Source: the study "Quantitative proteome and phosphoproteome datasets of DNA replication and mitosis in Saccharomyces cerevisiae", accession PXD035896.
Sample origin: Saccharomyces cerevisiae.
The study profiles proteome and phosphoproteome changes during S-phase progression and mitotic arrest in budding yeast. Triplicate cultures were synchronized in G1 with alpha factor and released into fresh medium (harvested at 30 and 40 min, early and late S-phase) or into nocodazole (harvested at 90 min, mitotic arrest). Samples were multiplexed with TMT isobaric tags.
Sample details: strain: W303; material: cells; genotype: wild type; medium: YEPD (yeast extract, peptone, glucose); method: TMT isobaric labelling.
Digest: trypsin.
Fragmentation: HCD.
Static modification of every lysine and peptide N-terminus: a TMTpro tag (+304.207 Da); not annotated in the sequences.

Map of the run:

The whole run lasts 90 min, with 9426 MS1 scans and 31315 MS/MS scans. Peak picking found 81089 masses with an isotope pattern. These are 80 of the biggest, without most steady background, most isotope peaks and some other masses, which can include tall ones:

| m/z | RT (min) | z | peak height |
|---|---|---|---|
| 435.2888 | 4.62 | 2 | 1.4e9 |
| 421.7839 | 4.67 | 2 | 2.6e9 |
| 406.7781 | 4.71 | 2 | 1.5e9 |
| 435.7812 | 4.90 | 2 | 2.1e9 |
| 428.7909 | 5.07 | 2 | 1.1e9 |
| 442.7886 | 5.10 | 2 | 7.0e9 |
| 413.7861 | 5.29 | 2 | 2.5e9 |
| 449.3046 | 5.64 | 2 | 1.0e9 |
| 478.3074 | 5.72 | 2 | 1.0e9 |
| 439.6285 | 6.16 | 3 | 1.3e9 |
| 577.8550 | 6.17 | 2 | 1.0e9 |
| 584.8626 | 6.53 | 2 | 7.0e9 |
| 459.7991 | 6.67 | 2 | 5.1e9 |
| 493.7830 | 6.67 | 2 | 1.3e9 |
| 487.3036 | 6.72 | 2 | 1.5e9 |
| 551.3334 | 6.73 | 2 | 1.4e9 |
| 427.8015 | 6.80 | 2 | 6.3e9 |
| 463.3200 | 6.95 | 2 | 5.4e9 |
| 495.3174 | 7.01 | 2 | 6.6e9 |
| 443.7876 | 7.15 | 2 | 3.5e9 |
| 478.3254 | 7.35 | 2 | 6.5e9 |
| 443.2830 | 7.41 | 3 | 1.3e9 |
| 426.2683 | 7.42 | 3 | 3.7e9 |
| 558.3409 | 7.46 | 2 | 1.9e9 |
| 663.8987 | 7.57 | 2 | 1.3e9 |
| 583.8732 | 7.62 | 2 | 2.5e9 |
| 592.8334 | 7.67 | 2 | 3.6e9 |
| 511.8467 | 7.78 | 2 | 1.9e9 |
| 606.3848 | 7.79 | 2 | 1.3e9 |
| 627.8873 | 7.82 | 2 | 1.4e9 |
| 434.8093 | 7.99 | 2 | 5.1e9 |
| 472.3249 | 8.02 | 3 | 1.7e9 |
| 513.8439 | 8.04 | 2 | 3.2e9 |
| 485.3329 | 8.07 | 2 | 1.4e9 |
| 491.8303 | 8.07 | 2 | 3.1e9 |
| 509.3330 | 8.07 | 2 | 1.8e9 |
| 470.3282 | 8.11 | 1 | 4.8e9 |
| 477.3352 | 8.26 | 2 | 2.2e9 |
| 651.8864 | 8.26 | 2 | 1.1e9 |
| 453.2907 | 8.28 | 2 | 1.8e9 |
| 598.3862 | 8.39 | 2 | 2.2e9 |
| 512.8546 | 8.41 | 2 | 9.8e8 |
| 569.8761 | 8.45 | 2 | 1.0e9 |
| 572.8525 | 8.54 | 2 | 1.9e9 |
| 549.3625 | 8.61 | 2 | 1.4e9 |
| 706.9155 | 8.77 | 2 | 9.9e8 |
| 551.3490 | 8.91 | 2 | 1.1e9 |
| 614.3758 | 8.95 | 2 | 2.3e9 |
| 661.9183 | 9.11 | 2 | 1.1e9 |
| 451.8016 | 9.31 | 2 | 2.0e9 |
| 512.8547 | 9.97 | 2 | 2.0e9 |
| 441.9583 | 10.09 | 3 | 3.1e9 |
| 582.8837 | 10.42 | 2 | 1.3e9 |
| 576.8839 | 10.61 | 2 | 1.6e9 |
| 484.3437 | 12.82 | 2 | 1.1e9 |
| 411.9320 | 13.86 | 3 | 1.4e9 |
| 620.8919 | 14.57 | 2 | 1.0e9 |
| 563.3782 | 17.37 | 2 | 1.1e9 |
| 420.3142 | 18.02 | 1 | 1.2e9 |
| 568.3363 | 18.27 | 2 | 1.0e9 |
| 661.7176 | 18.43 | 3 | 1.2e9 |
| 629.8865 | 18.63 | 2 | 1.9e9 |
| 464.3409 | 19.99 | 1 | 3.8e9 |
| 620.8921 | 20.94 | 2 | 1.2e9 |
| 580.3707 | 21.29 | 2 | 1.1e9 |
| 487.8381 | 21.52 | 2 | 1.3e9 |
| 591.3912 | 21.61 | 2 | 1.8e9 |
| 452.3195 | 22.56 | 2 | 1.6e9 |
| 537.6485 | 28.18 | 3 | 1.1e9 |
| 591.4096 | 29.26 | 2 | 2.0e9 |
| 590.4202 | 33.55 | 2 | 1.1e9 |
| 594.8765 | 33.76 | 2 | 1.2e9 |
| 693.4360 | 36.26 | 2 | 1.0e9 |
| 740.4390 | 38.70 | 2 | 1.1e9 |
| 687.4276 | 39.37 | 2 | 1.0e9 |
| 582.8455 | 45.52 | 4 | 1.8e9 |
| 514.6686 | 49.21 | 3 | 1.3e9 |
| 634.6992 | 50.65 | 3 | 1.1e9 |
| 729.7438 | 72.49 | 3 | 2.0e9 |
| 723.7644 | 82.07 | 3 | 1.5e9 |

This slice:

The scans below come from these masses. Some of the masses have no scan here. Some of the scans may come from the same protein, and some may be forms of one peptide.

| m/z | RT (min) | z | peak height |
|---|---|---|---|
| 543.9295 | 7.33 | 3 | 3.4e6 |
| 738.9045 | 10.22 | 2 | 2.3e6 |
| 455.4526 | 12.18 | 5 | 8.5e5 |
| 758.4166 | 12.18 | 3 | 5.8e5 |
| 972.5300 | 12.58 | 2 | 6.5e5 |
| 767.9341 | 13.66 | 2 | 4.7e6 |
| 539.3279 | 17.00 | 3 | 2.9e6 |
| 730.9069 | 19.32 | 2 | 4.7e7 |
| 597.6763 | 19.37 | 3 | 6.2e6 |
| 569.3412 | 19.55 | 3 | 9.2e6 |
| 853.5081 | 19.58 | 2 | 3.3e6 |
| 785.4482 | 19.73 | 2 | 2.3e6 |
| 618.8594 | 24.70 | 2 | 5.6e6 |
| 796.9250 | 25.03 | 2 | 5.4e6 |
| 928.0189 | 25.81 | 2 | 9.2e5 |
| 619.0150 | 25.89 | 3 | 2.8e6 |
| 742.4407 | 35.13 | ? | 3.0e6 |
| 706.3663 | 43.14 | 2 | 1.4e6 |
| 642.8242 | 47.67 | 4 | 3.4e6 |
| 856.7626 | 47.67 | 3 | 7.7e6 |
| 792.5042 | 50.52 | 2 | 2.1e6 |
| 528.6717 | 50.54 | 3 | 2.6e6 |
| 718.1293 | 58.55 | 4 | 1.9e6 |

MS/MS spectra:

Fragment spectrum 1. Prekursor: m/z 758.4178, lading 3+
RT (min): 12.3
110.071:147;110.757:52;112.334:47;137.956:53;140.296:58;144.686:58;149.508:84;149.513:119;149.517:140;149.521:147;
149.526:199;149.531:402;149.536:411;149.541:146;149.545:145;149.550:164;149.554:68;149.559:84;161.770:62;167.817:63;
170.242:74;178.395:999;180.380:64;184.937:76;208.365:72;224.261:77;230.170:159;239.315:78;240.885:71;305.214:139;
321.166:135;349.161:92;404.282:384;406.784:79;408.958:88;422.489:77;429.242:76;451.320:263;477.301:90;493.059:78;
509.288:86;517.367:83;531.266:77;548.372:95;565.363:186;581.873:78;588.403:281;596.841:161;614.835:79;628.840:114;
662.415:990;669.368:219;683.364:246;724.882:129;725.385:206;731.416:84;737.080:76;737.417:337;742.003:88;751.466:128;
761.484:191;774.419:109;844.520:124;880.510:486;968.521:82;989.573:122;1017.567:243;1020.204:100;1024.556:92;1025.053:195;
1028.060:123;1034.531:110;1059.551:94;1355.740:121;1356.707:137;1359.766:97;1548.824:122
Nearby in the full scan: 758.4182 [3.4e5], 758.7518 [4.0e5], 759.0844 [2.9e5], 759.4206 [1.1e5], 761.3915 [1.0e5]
Peptide call: VLAYEHPGGHM[Oxidation]VPNK - 99%
Protein: Family of serine hydrolases 1 (FSH1, P38777)
Annotation: 110.071 -> immonium H; 305.214 -> intact tag; 349.161 -> internal-HPGG; 404.282 -> b1; 451.320 -> y1; 509.288 -> b6^2; 517.367 -> b2; 565.363 -> y2; 588.403 -> b3; 596.841 -> y9-CH4SO^2; 614.835 -> b9^2; 628.840 -> y9^2; 662.415 -> y3; 683.364 -> b10^2; 737.080 -> prec-CH4SO^3; 751.466 -> b4; 761.484 -> y4; 844.520 -> y5-CH4SO; 880.510 -> b5; 989.573 -> a6; 1017.567 -> b6

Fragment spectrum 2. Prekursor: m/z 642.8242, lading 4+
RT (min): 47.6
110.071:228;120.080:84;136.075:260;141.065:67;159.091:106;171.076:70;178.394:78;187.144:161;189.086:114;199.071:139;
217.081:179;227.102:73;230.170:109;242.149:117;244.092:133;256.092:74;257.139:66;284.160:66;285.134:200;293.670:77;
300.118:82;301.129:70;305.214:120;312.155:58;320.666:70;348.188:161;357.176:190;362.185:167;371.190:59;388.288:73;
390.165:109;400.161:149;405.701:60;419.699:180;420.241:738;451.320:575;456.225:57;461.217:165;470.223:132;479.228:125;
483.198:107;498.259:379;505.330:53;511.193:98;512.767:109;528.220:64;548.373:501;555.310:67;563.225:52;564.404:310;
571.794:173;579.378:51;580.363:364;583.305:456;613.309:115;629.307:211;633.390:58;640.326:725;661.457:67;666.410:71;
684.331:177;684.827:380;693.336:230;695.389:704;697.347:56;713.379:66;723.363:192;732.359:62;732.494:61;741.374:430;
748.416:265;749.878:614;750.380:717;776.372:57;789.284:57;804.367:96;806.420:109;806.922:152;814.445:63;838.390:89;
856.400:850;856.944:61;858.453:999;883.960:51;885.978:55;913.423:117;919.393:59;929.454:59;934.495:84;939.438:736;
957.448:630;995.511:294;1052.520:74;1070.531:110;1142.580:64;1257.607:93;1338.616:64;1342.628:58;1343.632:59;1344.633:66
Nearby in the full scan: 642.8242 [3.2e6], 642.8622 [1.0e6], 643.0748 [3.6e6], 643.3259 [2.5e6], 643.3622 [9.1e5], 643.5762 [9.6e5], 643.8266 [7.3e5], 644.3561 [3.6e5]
Peptide call: DYGTDTILQDFHYDEK - 99%
Protein: SEC14 cytosolic factor (SEC14, P24280)
Annotation: 110.071 -> immonium H; 120.080 -> immonium F; 136.075 -> immonium Y; 189.086 -> internal-TD-CO; 199.071 -> internal-TD-H2O; 217.081 -> internal-TD; 242.149 -> internal-LQ; 244.092 -> internal-QD; 257.139 -> internal-FH-CO; 285.134 -> internal-FH; 301.129 -> internal-HY; 305.214 -> intact tag; 357.176 -> internal-LQD; 400.161 -> internal-DFH; 420.241 -> b1; 451.320 -> y1; 498.259 -> y5^2; 528.220 -> internal-QDFH; 555.310 -> a2; 563.225 -> internal-DFHY; 571.794 -> y6^2; 580.363 -> y2; 583.305 -> b2; 629.307 -> y7^2; 640.326 -> b3; 684.331 -> y8-H2O^2; 684.827 -> y8-NH3^2; 693.336 -> y8^2; 695.389 -> y3; 713.379 -> a4; 723.363 -> b4-H2O; 741.374 -> b4; 749.878 -> y9^2; 750.380 -> y9^2 M+1; 806.420 -> y10^2; 806.922 -> y10^2 M+1; 838.390 -> b5-H2O; 856.400 -> b5; 856.944 -> y11^2; 858.453 -> y4; 929.454 -> a6; 939.438 -> b6-H2O; 957.448 -> b6; 995.511 -> y5; 1052.520 -> b7-H2O; 1070.531 -> b7; 1142.580 -> y6; 1257.607 -> y7

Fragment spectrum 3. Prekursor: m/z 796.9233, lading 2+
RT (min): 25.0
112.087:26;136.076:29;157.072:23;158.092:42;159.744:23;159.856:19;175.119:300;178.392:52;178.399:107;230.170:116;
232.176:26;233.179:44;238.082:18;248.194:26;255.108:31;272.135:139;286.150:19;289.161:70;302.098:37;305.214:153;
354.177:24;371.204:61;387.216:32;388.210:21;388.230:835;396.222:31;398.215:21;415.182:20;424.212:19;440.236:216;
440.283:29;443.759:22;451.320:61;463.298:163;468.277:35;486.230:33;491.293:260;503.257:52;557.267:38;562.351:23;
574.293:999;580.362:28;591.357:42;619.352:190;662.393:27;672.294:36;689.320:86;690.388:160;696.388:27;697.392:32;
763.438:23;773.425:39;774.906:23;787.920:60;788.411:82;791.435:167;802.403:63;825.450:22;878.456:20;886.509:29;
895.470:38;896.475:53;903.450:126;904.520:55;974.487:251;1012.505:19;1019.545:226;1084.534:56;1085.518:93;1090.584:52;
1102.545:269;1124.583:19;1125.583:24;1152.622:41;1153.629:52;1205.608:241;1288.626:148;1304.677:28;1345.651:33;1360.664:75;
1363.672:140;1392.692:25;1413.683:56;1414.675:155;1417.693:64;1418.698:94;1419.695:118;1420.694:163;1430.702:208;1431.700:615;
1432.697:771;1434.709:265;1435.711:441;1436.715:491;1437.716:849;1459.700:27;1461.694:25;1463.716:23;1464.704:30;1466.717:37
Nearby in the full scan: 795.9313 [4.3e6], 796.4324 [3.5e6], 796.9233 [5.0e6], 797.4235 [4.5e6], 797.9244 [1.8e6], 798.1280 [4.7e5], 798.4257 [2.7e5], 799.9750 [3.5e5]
Peptide call: WQATLDADVNR - 99%
Protein: Family of serine hydrolases 1 (FSH1, P38777)
Annotation: 112.087 -> immonium R-NH3; 158.092 -> y1-NH3; 175.119 -> y1; 272.135 -> y2-NH3; 289.161 -> y2; 302.098 -> internal-DAD; 305.214 -> intact tag; 371.204 -> y3-NH3; 388.230 -> y3; 415.182 -> internal-LDAD; 463.298 -> a1; 486.230 -> y4-NH3; 491.293 -> b1; 503.257 -> y4; 557.267 -> y5-NH3; 574.293 -> y5; 591.357 -> a2; 619.352 -> b2; 662.393 -> a3; 672.294 -> y6-NH3; 689.320 -> y6; 690.388 -> b3; 763.438 -> a4; 773.425 -> b4-H2O; 787.920 -> prec-H2O^2; 788.411 -> prec-NH3^2; 791.435 -> b4; 802.403 -> y7; 886.509 -> b5-H2O; 903.450 -> y8; 904.520 -> b5; 974.487 -> y9; 1019.545 -> b6; 1084.534 -> y10-H2O; 1085.518 -> y10-NH3; 1090.584 -> b7; 1102.545 -> y10; 1205.608 -> b8; 1304.677 -> b9

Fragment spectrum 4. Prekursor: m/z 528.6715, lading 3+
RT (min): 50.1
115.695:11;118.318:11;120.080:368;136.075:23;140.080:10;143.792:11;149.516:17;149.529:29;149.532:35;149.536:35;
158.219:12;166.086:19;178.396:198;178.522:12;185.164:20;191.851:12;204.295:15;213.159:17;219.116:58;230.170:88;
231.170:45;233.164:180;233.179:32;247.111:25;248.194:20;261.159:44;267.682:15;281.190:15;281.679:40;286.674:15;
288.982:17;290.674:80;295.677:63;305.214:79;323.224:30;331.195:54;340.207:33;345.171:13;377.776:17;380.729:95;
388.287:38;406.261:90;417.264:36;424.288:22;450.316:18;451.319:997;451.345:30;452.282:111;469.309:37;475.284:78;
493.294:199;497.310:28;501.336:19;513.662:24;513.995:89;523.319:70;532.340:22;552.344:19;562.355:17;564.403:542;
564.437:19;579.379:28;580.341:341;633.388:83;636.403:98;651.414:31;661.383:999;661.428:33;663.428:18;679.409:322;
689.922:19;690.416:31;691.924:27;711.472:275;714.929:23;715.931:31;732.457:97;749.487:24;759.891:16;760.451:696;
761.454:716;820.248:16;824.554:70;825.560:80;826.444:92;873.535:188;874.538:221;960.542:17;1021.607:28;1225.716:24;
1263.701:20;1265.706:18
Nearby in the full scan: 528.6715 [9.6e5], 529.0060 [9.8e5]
Peptide call: TSPAVLFIK - 99%
Protein: Pheromone-regulated membrane protein 4 (PRM4, Q12498)
Annotation: 120.080 -> immonium F; 185.164 -> internal-VL-CO; 213.159 -> internal-VL; 233.164 -> internal-LF-CO; 261.159 -> internal-LF; 305.214 -> intact tag; 406.261 -> b1; 451.319 -> y1; 475.284 -> b2-H2O; 493.294 -> b2; 562.355 -> a3; 564.403 -> y2; 633.388 -> a4; 661.383 -> b4; 711.472 -> y3; 732.457 -> a5; 760.451 -> b5; 824.554 -> y4; 873.535 -> b6

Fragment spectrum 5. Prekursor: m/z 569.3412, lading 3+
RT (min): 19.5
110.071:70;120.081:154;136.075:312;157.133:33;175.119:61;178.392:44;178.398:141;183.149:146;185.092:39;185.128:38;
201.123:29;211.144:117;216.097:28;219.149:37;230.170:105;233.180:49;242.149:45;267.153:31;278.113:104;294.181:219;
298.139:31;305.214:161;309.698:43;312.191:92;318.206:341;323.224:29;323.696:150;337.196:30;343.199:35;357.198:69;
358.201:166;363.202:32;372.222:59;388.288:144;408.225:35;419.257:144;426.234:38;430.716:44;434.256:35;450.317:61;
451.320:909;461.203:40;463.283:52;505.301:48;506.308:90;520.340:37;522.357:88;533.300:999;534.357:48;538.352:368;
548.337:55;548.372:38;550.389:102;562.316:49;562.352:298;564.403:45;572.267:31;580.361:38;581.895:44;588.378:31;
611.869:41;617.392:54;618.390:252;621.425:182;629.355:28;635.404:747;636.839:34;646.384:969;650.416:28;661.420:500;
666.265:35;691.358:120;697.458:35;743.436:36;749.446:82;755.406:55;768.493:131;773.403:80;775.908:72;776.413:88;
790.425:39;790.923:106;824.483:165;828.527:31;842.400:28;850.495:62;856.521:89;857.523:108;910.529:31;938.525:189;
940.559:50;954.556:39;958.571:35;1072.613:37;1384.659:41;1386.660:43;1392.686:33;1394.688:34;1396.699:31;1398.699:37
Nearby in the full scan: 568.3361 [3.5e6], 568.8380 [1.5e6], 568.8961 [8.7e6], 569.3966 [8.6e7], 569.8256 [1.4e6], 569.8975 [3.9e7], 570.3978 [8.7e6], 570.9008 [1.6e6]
Peptide call: NNLPLTNPSK - 99%
Protein: mRNA stability protein IGO1 (IGO1, P53897)
Annotation: 183.149 -> internal-LP-CO; 185.092 -> internal-PS; 211.144 -> internal-LP; 216.097 -> internal-TN; 294.181 -> internal-PLT-H2O; 305.214 -> intact tag; 312.191 -> internal-PLT; 318.206 -> y3^2; 419.257 -> b1; 426.234 -> internal-PLTN; 451.320 -> y1; 505.301 -> a2; 520.340 -> y2-H2O; 533.300 -> b2; 538.352 -> y2; 617.392 -> y3-H2O; 618.390 -> a3; 629.355 -> b3-NH3; 635.404 -> y3; 646.384 -> b3; 743.436 -> b4; 749.446 -> y4; 828.527 -> a5; 850.495 -> y5; 856.521 -> b5

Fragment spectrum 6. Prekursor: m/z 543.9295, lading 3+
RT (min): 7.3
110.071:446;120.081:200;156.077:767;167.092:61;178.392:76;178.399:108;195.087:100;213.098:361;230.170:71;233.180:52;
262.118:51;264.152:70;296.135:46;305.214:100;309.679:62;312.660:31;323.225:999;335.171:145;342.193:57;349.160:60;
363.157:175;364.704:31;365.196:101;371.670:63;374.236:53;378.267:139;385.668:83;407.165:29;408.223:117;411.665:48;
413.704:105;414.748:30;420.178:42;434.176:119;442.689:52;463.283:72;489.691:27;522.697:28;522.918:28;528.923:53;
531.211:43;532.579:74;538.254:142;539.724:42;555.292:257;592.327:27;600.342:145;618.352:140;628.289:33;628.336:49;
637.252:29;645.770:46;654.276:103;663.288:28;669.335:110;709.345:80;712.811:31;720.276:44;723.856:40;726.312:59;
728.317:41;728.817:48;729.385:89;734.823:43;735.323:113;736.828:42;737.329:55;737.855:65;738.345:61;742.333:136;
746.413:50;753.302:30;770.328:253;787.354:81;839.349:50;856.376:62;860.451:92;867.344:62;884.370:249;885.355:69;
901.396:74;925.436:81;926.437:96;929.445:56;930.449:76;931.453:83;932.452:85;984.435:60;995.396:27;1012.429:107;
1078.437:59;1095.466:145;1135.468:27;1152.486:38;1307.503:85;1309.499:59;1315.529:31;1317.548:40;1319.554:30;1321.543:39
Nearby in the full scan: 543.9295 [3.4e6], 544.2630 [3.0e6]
Peptide call: unidentified

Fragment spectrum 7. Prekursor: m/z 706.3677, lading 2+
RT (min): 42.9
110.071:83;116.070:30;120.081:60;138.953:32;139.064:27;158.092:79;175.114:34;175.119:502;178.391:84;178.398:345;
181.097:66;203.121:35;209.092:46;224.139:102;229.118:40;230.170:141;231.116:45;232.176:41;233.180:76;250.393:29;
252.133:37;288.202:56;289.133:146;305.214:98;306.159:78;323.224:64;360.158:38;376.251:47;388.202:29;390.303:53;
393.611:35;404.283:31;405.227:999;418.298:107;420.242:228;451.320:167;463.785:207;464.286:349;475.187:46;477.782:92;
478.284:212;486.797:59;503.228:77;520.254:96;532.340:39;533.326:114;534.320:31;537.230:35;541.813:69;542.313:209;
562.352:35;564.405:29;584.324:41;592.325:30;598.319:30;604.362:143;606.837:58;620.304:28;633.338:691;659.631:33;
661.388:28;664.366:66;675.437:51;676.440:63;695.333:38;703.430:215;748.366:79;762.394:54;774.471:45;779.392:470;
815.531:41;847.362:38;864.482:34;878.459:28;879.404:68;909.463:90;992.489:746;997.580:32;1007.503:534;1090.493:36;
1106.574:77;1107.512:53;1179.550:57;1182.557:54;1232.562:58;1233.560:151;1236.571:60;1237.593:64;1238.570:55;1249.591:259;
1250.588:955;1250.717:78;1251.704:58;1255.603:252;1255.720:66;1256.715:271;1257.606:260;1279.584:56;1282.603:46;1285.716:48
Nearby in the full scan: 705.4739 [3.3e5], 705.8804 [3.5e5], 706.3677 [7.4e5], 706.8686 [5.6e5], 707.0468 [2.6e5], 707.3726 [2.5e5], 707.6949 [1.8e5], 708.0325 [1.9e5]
Peptide call: DIMDIDVMR - 99%
Protein: Actin patches distal protein 1 (APD1, P38281)
Annotation: 158.092 -> y1-NH3; 175.119 -> y1; 203.121 -> internal-VM-CO; 229.118 -> internal-DI; 231.116 -> internal-VM; 289.133 -> y2-NH3; 305.214 -> intact tag; 306.159 -> y2; 360.158 -> internal-IMD; 388.202 -> y3-NH3; 405.227 -> y3; 420.242 -> b1; 475.187 -> internal-MDID; 503.228 -> y4-NH3; 520.254 -> y4; 533.326 -> b2; 633.338 -> y5; 664.366 -> b3; 748.366 -> y6; 779.392 -> b4; 879.404 -> y7; 992.489 -> y8; 1007.503 -> b6; 1106.574 -> b7

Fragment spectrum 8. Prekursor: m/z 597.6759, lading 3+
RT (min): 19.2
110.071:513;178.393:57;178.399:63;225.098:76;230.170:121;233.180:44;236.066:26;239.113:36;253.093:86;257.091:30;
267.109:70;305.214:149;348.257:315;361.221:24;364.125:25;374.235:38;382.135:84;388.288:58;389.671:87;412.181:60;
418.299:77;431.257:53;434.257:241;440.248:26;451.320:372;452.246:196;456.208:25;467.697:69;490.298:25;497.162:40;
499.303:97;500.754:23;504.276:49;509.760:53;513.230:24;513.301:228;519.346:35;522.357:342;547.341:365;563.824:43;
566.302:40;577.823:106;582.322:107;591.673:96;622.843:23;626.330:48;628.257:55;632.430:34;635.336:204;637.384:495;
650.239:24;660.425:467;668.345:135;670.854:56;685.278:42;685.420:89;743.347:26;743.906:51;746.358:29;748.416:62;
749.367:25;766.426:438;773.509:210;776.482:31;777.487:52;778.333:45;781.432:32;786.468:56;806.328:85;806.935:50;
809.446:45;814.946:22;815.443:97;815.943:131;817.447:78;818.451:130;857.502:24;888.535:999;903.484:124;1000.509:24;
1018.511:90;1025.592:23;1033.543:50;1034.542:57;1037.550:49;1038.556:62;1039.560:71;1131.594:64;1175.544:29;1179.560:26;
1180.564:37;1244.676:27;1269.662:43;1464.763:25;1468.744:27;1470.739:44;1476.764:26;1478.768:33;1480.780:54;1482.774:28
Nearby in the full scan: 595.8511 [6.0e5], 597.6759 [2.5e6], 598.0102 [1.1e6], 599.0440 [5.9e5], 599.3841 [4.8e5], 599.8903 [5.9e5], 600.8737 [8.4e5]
Peptide call: EILLDHEDAK - 99%
Protein: Phosphopantothenoylcysteine decarboxylase subunit SIS2 (SIS2, P36024)
Annotation: 110.071 -> immonium H; 225.098 -> internal-DH-CO; 239.113 -> internal-HE-CO; 253.093 -> internal-DH; 267.109 -> internal-HE; 305.214 -> intact tag; 364.125 -> internal-DHE-H2O; 382.135 -> internal-DHE; 434.257 -> b1; 451.320 -> y1; 452.246 -> y5^2; 497.162 -> internal-DHED; 500.754 -> y6-H2O^2; 509.760 -> y6^2; 513.301 -> b6^2; 519.346 -> a2; 522.357 -> y2; 547.341 -> b2; 566.302 -> y7^2; 577.823 -> b7^2; 591.673 -> prec-H2O^3; 622.843 -> y8^2; 626.330 -> b8-H2O^2; 632.430 -> a3; 635.336 -> b8^2; 637.384 -> y3; 660.425 -> b3; 670.854 -> b9^2; 748.416 -> y4-H2O; 766.426 -> y4; 773.509 -> b4; 888.535 -> b5; 903.484 -> y5; 1000.509 -> y6-H2O; 1018.511 -> y6; 1025.592 -> b6; 1131.594 -> y7; 1244.676 -> y8; 1269.662 -> b8

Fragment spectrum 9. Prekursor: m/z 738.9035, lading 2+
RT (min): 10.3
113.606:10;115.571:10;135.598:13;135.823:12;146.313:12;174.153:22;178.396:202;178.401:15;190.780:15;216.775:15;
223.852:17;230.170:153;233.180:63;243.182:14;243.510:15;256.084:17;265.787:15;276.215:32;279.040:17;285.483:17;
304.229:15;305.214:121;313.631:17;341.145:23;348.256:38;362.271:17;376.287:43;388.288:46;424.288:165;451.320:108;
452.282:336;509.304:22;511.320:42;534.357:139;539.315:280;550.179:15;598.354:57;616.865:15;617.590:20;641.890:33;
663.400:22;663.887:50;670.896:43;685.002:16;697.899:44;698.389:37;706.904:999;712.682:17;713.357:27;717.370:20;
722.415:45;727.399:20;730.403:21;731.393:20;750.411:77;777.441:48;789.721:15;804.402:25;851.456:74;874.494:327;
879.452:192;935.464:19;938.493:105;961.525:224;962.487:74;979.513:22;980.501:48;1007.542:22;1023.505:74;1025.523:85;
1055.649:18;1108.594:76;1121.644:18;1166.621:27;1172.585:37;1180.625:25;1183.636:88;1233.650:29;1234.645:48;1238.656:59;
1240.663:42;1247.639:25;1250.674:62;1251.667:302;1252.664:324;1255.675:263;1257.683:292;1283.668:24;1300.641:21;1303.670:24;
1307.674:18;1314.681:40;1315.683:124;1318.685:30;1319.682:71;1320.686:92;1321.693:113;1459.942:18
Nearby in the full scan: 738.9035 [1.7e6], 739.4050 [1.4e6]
Peptide call: FSPNEM[Oxidation]K - 98%
Protein: mRNA stability protein IGO1 (IGO1, P53897)
Annotation: 305.214 -> intact tag; 341.145 -> internal-PNE; 424.288 -> a1; 451.320 -> y1; 452.282 -> b1; 511.320 -> a2; 534.357 -> y2-CH4SO; 539.315 -> b2; 598.354 -> y2; 663.400 -> y3-CH4SO; 706.904 -> prec-CH4SO^2; 722.415 -> a4; 727.399 -> y3; 750.411 -> b4; 777.441 -> y4-CH4SO; 851.456 -> a5; 874.494 -> y5-CH4SO; 879.452 -> b5; 938.493 -> y5; 961.525 -> y6-CH4SO; 962.487 -> b6-CH4SO; 1025.523 -> y6

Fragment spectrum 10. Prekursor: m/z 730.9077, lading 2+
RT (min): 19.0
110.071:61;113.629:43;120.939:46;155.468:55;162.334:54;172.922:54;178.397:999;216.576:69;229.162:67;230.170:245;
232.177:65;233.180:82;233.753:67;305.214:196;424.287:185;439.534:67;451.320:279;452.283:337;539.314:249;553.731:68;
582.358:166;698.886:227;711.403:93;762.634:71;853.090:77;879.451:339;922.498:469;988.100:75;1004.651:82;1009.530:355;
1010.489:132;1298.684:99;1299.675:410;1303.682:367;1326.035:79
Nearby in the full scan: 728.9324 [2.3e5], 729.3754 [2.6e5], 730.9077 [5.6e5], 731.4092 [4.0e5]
Compared with scan 9, the neutral mass is about 15.99 Da lighter. The peaks in common include that scan's b1, b2, b5 and y1. Moved by the same mass: scan 9's y2 to 582.358, y3 to 711.403, y5 to 922.498, y6 to 1009.530.
Peptide call: FSPNEMK - 98%
Protein: mRNA stability protein IGO1 (IGO1, P53897)
Annotation: 305.214 -> intact tag; 424.287 -> a1; 451.320 -> y1; 452.283 -> b1; 539.314 -> b2; 582.358 -> y2; 711.403 -> y3; 879.451 -> b5; 922.498 -> y5; 1009.530 -> y6; 1010.489 -> b6

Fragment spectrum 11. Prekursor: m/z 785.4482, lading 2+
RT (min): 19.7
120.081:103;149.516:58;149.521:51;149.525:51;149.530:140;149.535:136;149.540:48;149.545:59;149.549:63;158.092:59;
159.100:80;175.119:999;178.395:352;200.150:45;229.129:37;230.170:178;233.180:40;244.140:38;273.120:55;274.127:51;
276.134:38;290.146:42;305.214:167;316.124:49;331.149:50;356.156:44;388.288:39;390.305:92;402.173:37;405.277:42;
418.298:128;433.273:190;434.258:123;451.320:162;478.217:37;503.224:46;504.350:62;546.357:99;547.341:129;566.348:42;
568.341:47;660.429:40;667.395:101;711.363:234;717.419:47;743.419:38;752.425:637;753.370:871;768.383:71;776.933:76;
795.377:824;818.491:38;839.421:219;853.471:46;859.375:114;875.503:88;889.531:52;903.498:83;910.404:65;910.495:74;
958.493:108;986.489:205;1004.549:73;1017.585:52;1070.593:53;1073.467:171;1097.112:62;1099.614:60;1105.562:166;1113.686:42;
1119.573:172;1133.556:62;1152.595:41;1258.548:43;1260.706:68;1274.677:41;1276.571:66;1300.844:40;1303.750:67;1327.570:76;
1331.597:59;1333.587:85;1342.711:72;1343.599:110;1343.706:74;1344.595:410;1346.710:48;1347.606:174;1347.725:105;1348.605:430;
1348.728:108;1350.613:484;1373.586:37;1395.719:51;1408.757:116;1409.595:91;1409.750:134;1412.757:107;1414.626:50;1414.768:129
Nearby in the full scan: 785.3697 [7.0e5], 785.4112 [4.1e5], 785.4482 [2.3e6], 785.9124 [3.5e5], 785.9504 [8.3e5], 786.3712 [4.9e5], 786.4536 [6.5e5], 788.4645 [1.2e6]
Peptide call: LQNGWTDK - 90%
Protein: G1-specific transcriptional repressor WHI5 (WHI5, Q12416)
Annotation: 305.214 -> intact tag; 390.305 -> a1; 418.298 -> b1; 451.320 -> y1; 546.357 -> b2; 566.348 -> y2; 667.395 -> y3; 717.419 -> b4; 776.933 -> prec-NH3^2; 853.471 -> y4; 875.503 -> a5; 903.498 -> b5; 910.495 -> y5; 1004.549 -> b6; 1119.573 -> b7; 1152.595 -> y7

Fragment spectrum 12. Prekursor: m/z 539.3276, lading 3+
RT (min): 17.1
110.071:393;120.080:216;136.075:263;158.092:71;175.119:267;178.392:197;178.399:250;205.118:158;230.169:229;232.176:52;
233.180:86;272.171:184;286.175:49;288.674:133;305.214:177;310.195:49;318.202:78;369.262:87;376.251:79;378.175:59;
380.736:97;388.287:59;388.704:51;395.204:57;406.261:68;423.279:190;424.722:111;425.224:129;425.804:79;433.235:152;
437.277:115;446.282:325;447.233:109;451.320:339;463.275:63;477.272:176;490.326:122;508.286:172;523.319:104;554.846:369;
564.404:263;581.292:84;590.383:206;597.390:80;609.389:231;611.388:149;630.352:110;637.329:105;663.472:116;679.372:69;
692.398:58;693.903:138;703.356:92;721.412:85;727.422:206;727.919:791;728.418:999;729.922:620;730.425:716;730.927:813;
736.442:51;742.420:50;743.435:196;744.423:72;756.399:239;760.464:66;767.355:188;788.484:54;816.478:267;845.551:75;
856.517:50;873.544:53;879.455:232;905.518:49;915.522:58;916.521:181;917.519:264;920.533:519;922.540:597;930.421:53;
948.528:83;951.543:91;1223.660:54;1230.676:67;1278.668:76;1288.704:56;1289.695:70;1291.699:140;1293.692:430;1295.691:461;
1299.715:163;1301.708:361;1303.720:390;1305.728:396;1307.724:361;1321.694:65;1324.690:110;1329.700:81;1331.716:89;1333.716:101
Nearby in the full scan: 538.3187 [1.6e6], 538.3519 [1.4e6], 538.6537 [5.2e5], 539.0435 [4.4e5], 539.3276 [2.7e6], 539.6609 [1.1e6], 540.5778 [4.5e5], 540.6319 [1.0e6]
Peptide call: KLEEIYGR - 90%
Protein: Phosphopantothenoylcysteine decarboxylase subunit SIS2 (SIS2, P36024) (or a close relative)
Annotation: 136.075 -> immonium Y; 158.092 -> y1-NH3; 175.119 -> y1; 305.214 -> intact tag; 369.262 -> b1^2; 378.175 -> y3-NH3; 395.204 -> y3; 425.804 -> b2^2; 490.326 -> b3^2; 508.286 -> y4; 554.846 -> b4^2; 611.388 -> b5^2; 637.329 -> y5; 879.455 -> y7

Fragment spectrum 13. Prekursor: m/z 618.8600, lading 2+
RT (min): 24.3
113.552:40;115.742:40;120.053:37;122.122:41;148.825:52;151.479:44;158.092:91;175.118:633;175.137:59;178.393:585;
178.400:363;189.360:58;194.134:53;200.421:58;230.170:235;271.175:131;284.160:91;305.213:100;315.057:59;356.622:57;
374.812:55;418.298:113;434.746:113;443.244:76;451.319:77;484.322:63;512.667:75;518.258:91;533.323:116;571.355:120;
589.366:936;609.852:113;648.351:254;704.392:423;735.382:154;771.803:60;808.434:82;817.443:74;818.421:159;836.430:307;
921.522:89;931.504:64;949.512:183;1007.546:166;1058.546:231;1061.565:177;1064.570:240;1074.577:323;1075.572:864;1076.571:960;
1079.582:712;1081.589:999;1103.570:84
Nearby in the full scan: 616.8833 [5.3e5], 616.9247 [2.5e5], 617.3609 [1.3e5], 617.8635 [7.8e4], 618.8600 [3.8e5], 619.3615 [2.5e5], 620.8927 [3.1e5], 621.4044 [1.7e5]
Peptide call: LDDSTLLR - 99%
Protein: SEC14 cytosolic factor (SEC14, P24280) (or a close relative)
Annotation: 158.092 -> y1-NH3; 175.118 -> y1; 271.175 -> y2-NH3; 305.213 -> intact tag; 418.298 -> b1; 484.322 -> y4-H2O; 533.323 -> b2; 571.355 -> y5-H2O; 589.366 -> y5; 609.852 -> prec-H2O^2; 648.351 -> b3; 704.392 -> y6; 735.382 -> b4; 808.434 -> a5; 818.421 -> b5-H2O; 836.430 -> b5; 921.522 -> a6; 931.504 -> b6-H2O; 949.512 -> b6

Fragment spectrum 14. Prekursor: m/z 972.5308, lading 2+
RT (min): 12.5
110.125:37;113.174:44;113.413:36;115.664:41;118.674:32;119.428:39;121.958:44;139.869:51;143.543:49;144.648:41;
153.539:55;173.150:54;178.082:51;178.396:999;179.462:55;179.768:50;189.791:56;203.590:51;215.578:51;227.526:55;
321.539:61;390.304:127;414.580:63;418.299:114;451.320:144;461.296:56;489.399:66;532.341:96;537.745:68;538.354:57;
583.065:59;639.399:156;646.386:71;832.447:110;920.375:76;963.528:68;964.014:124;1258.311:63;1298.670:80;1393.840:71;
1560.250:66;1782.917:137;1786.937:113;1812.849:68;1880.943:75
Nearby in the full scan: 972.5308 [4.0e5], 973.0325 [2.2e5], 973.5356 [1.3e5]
Peptide call: LNNGESGTIDTSK - 99%
Protein: mRNA stability protein IGO1 (IGO1, P53897)
Annotation: 390.304 -> a1; 418.299 -> b1; 451.320 -> y1; 532.341 -> b2; 538.354 -> y2; 639.399 -> y3; 646.386 -> b3; 832.447 -> b5; 963.528 -> prec-H2O^2; 964.014 -> prec-NH3^2; 1298.670 -> y10

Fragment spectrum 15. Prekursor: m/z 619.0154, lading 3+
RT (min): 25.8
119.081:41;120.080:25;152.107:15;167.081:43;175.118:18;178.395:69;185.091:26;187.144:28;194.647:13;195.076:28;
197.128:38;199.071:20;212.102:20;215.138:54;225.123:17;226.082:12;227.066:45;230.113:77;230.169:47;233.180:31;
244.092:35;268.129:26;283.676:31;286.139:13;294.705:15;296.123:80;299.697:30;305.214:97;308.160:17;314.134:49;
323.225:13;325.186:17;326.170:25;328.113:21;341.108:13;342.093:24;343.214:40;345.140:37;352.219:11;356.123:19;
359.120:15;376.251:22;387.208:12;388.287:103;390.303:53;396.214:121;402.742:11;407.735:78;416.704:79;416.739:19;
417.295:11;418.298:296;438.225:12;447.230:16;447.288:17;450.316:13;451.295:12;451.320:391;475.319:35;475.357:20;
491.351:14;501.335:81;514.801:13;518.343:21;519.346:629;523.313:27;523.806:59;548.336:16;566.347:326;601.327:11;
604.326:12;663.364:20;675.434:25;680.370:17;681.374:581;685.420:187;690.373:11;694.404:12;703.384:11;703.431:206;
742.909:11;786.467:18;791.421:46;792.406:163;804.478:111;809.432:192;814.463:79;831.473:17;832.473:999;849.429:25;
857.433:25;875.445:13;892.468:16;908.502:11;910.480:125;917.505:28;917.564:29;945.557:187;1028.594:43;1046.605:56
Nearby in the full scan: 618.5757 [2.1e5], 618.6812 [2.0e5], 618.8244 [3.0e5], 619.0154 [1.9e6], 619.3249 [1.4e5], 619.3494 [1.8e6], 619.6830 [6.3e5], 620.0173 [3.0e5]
Peptide call: ITPSELTQDDK - 99%
Protein: Cell wall synthesis protein KRE9 (KRE9, P39005)
Annotation: 167.081 -> internal-PS-H2O; 185.091 -> internal-PS; 187.144 -> internal-LT-CO; 197.128 -> internal-LT-H2O; 212.102 -> internal-TQ-H2O; 215.138 -> internal-LT; 230.113 -> internal-TQ; 244.092 -> internal-QD; 268.129 -> internal-TPS-H2O; 283.676 -> y2^2; 286.139 -> internal-TPS; 296.123 -> internal-PSE-H2O; 305.214 -> intact tag; 314.134 -> internal-PSE; 345.140 -> internal-TQD; 359.120 -> internal-QDD; 390.303 -> a1; 396.214 -> y4-H2O^2; 418.298 -> b1; 447.230 -> y5-NH3^2; 451.320 -> y1; 491.351 -> a2; 501.335 -> b2-H2O; 519.346 -> b2; 548.336 -> y2-H2O; 566.347 -> y2; 663.364 -> y3-H2O; 675.434 -> a4; 681.374 -> y3; 685.420 -> b4-H2O; 703.431 -> b4; 791.421 -> y4-H2O; 792.406 -> y4-NH3; 804.478 -> a5; 809.432 -> y4; 814.463 -> b5-H2O; 832.473 -> b5; 892.468 -> y5-H2O; 910.480 -> y5; 917.564 -> a6; 945.557 -> b6; 1028.594 -> b7-H2O; 1046.605 -> b7

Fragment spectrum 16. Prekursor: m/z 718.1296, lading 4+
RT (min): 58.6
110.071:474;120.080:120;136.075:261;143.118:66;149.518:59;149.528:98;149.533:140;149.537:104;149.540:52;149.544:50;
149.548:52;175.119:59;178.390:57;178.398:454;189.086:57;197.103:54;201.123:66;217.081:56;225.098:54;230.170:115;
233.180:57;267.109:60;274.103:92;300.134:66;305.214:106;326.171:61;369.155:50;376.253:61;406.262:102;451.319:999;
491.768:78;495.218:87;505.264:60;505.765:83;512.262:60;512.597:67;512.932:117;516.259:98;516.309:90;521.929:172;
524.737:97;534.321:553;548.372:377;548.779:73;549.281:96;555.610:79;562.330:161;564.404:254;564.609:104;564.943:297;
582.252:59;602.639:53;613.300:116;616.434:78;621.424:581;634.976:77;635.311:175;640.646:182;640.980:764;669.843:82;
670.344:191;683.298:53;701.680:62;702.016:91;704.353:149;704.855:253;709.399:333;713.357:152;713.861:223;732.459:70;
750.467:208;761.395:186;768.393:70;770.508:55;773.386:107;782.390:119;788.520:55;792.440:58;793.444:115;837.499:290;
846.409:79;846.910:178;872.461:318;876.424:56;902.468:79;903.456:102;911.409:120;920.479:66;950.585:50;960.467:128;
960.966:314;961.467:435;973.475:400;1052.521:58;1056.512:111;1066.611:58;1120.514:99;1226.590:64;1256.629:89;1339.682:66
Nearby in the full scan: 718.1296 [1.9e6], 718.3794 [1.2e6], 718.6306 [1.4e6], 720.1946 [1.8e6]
Peptide call: AWFYHSEISHELDISEGLK - 99%
Protein: Family of serine hydrolases 1 (FSH1, P38777)
Annotation: 110.071 -> immonium H; 120.080 -> immonium F; 136.075 -> immonium Y; 274.103 -> internal-SEG; 305.214 -> intact tag; 376.253 -> b1; 451.319 -> y1; 495.218 -> internal-HELD; 505.264 -> b5^2; 548.779 -> b6^2; 549.281 -> b6^2 M+1; 562.330 -> b2; 564.404 -> y2; 564.609 -> b11^3; 613.300 -> b7^2; 621.424 -> y3; 640.646 -> b13^3; 669.843 -> b8^2; 704.353 -> b9-H2O^2; 704.855 -> b9-H2O^2 M+1; 709.399 -> b3; 713.357 -> b9^2; 713.861 -> b9^2 M+1; 732.459 -> y4-H2O; 750.467 -> y4; 837.499 -> y5; 846.409 -> b11^2; 872.461 -> b4; 950.585 -> y6; 960.467 -> b13^2

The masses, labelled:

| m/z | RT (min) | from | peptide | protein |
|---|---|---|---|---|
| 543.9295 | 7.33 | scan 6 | not assigned | - |
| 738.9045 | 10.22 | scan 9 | FSPNEM[Oxidation]K | IGO1 |
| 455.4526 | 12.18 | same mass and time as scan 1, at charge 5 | VLAYEHPGGHM[Oxidation]VPNK | FSH1 |
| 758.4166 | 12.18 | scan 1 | VLAYEHPGGHM[Oxidation]VPNK | FSH1 |
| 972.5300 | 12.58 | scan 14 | LNNGESGTIDTSK | IGO1 |
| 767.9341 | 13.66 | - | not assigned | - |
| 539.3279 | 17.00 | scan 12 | KLEEIYGR | SIS2 (or a close relative) |
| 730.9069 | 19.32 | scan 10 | FSPNEMK | IGO1 |
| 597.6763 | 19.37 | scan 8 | EILLDHEDAK | SIS2 |
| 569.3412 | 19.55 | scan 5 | NNLPLTNPSK | IGO1 |
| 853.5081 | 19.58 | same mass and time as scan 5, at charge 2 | NNLPLTNPSK | IGO1 |
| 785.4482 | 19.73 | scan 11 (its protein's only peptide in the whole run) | LQNGWTDK | WHI5 (rests on one peptide) |
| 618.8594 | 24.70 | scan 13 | LDDSTLLR | SEC14 (or a close relative) |
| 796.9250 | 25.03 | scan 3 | WQATLDADVNR | FSH1 |
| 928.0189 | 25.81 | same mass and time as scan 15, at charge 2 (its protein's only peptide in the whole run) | ITPSELTQDDK | KRE9 (rests on one peptide) |
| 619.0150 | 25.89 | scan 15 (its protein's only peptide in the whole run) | ITPSELTQDDK | KRE9 (rests on one peptide) |
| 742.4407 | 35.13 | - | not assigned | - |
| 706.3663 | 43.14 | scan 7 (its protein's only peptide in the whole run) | DIMDIDVMR | APD1 (rests on one peptide) |
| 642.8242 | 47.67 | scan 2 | DYGTDTILQDFHYDEK | SEC14 |
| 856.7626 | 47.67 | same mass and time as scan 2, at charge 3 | DYGTDTILQDFHYDEK | SEC14 |
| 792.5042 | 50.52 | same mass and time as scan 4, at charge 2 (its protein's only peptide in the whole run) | TSPAVLFIK | PRM4 (rests on one peptide) |
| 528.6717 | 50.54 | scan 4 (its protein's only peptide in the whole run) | TSPAVLFIK | PRM4 (rests on one peptide) |
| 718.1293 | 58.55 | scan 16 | AWFYHSEISHELDISEGLK | FSH1 |

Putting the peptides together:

- Scans 1, 3 and 16: 3 peptides of Family of serine hydrolases 1 (FSH1, P38777). These scans cover residues 62-91 and 209-223 of its 243 residues.
- Scans 2 and 13: 2 peptides of SEC14 cytosolic factor (SEC14, P24280). These scans cover residues 53-60 and 85-100 of its 304 residues. 1 of the peptides could also come from a close relative.
- Scans 5, 9, 10 and 14: 3 peptides of mRNA stability protein IGO1 (IGO1, P53897). These scans cover residues 18-37 and 85-94 of its 168 residues.
- Scans 8 and 12: 2 peptides of Phosphopantothenoylcysteine decarboxylase subunit SIS2 (SIS2, P36024). These scans cover residues 30-39 and 285-292 of its 562 residues. 1 of the peptides could also come from a close relative.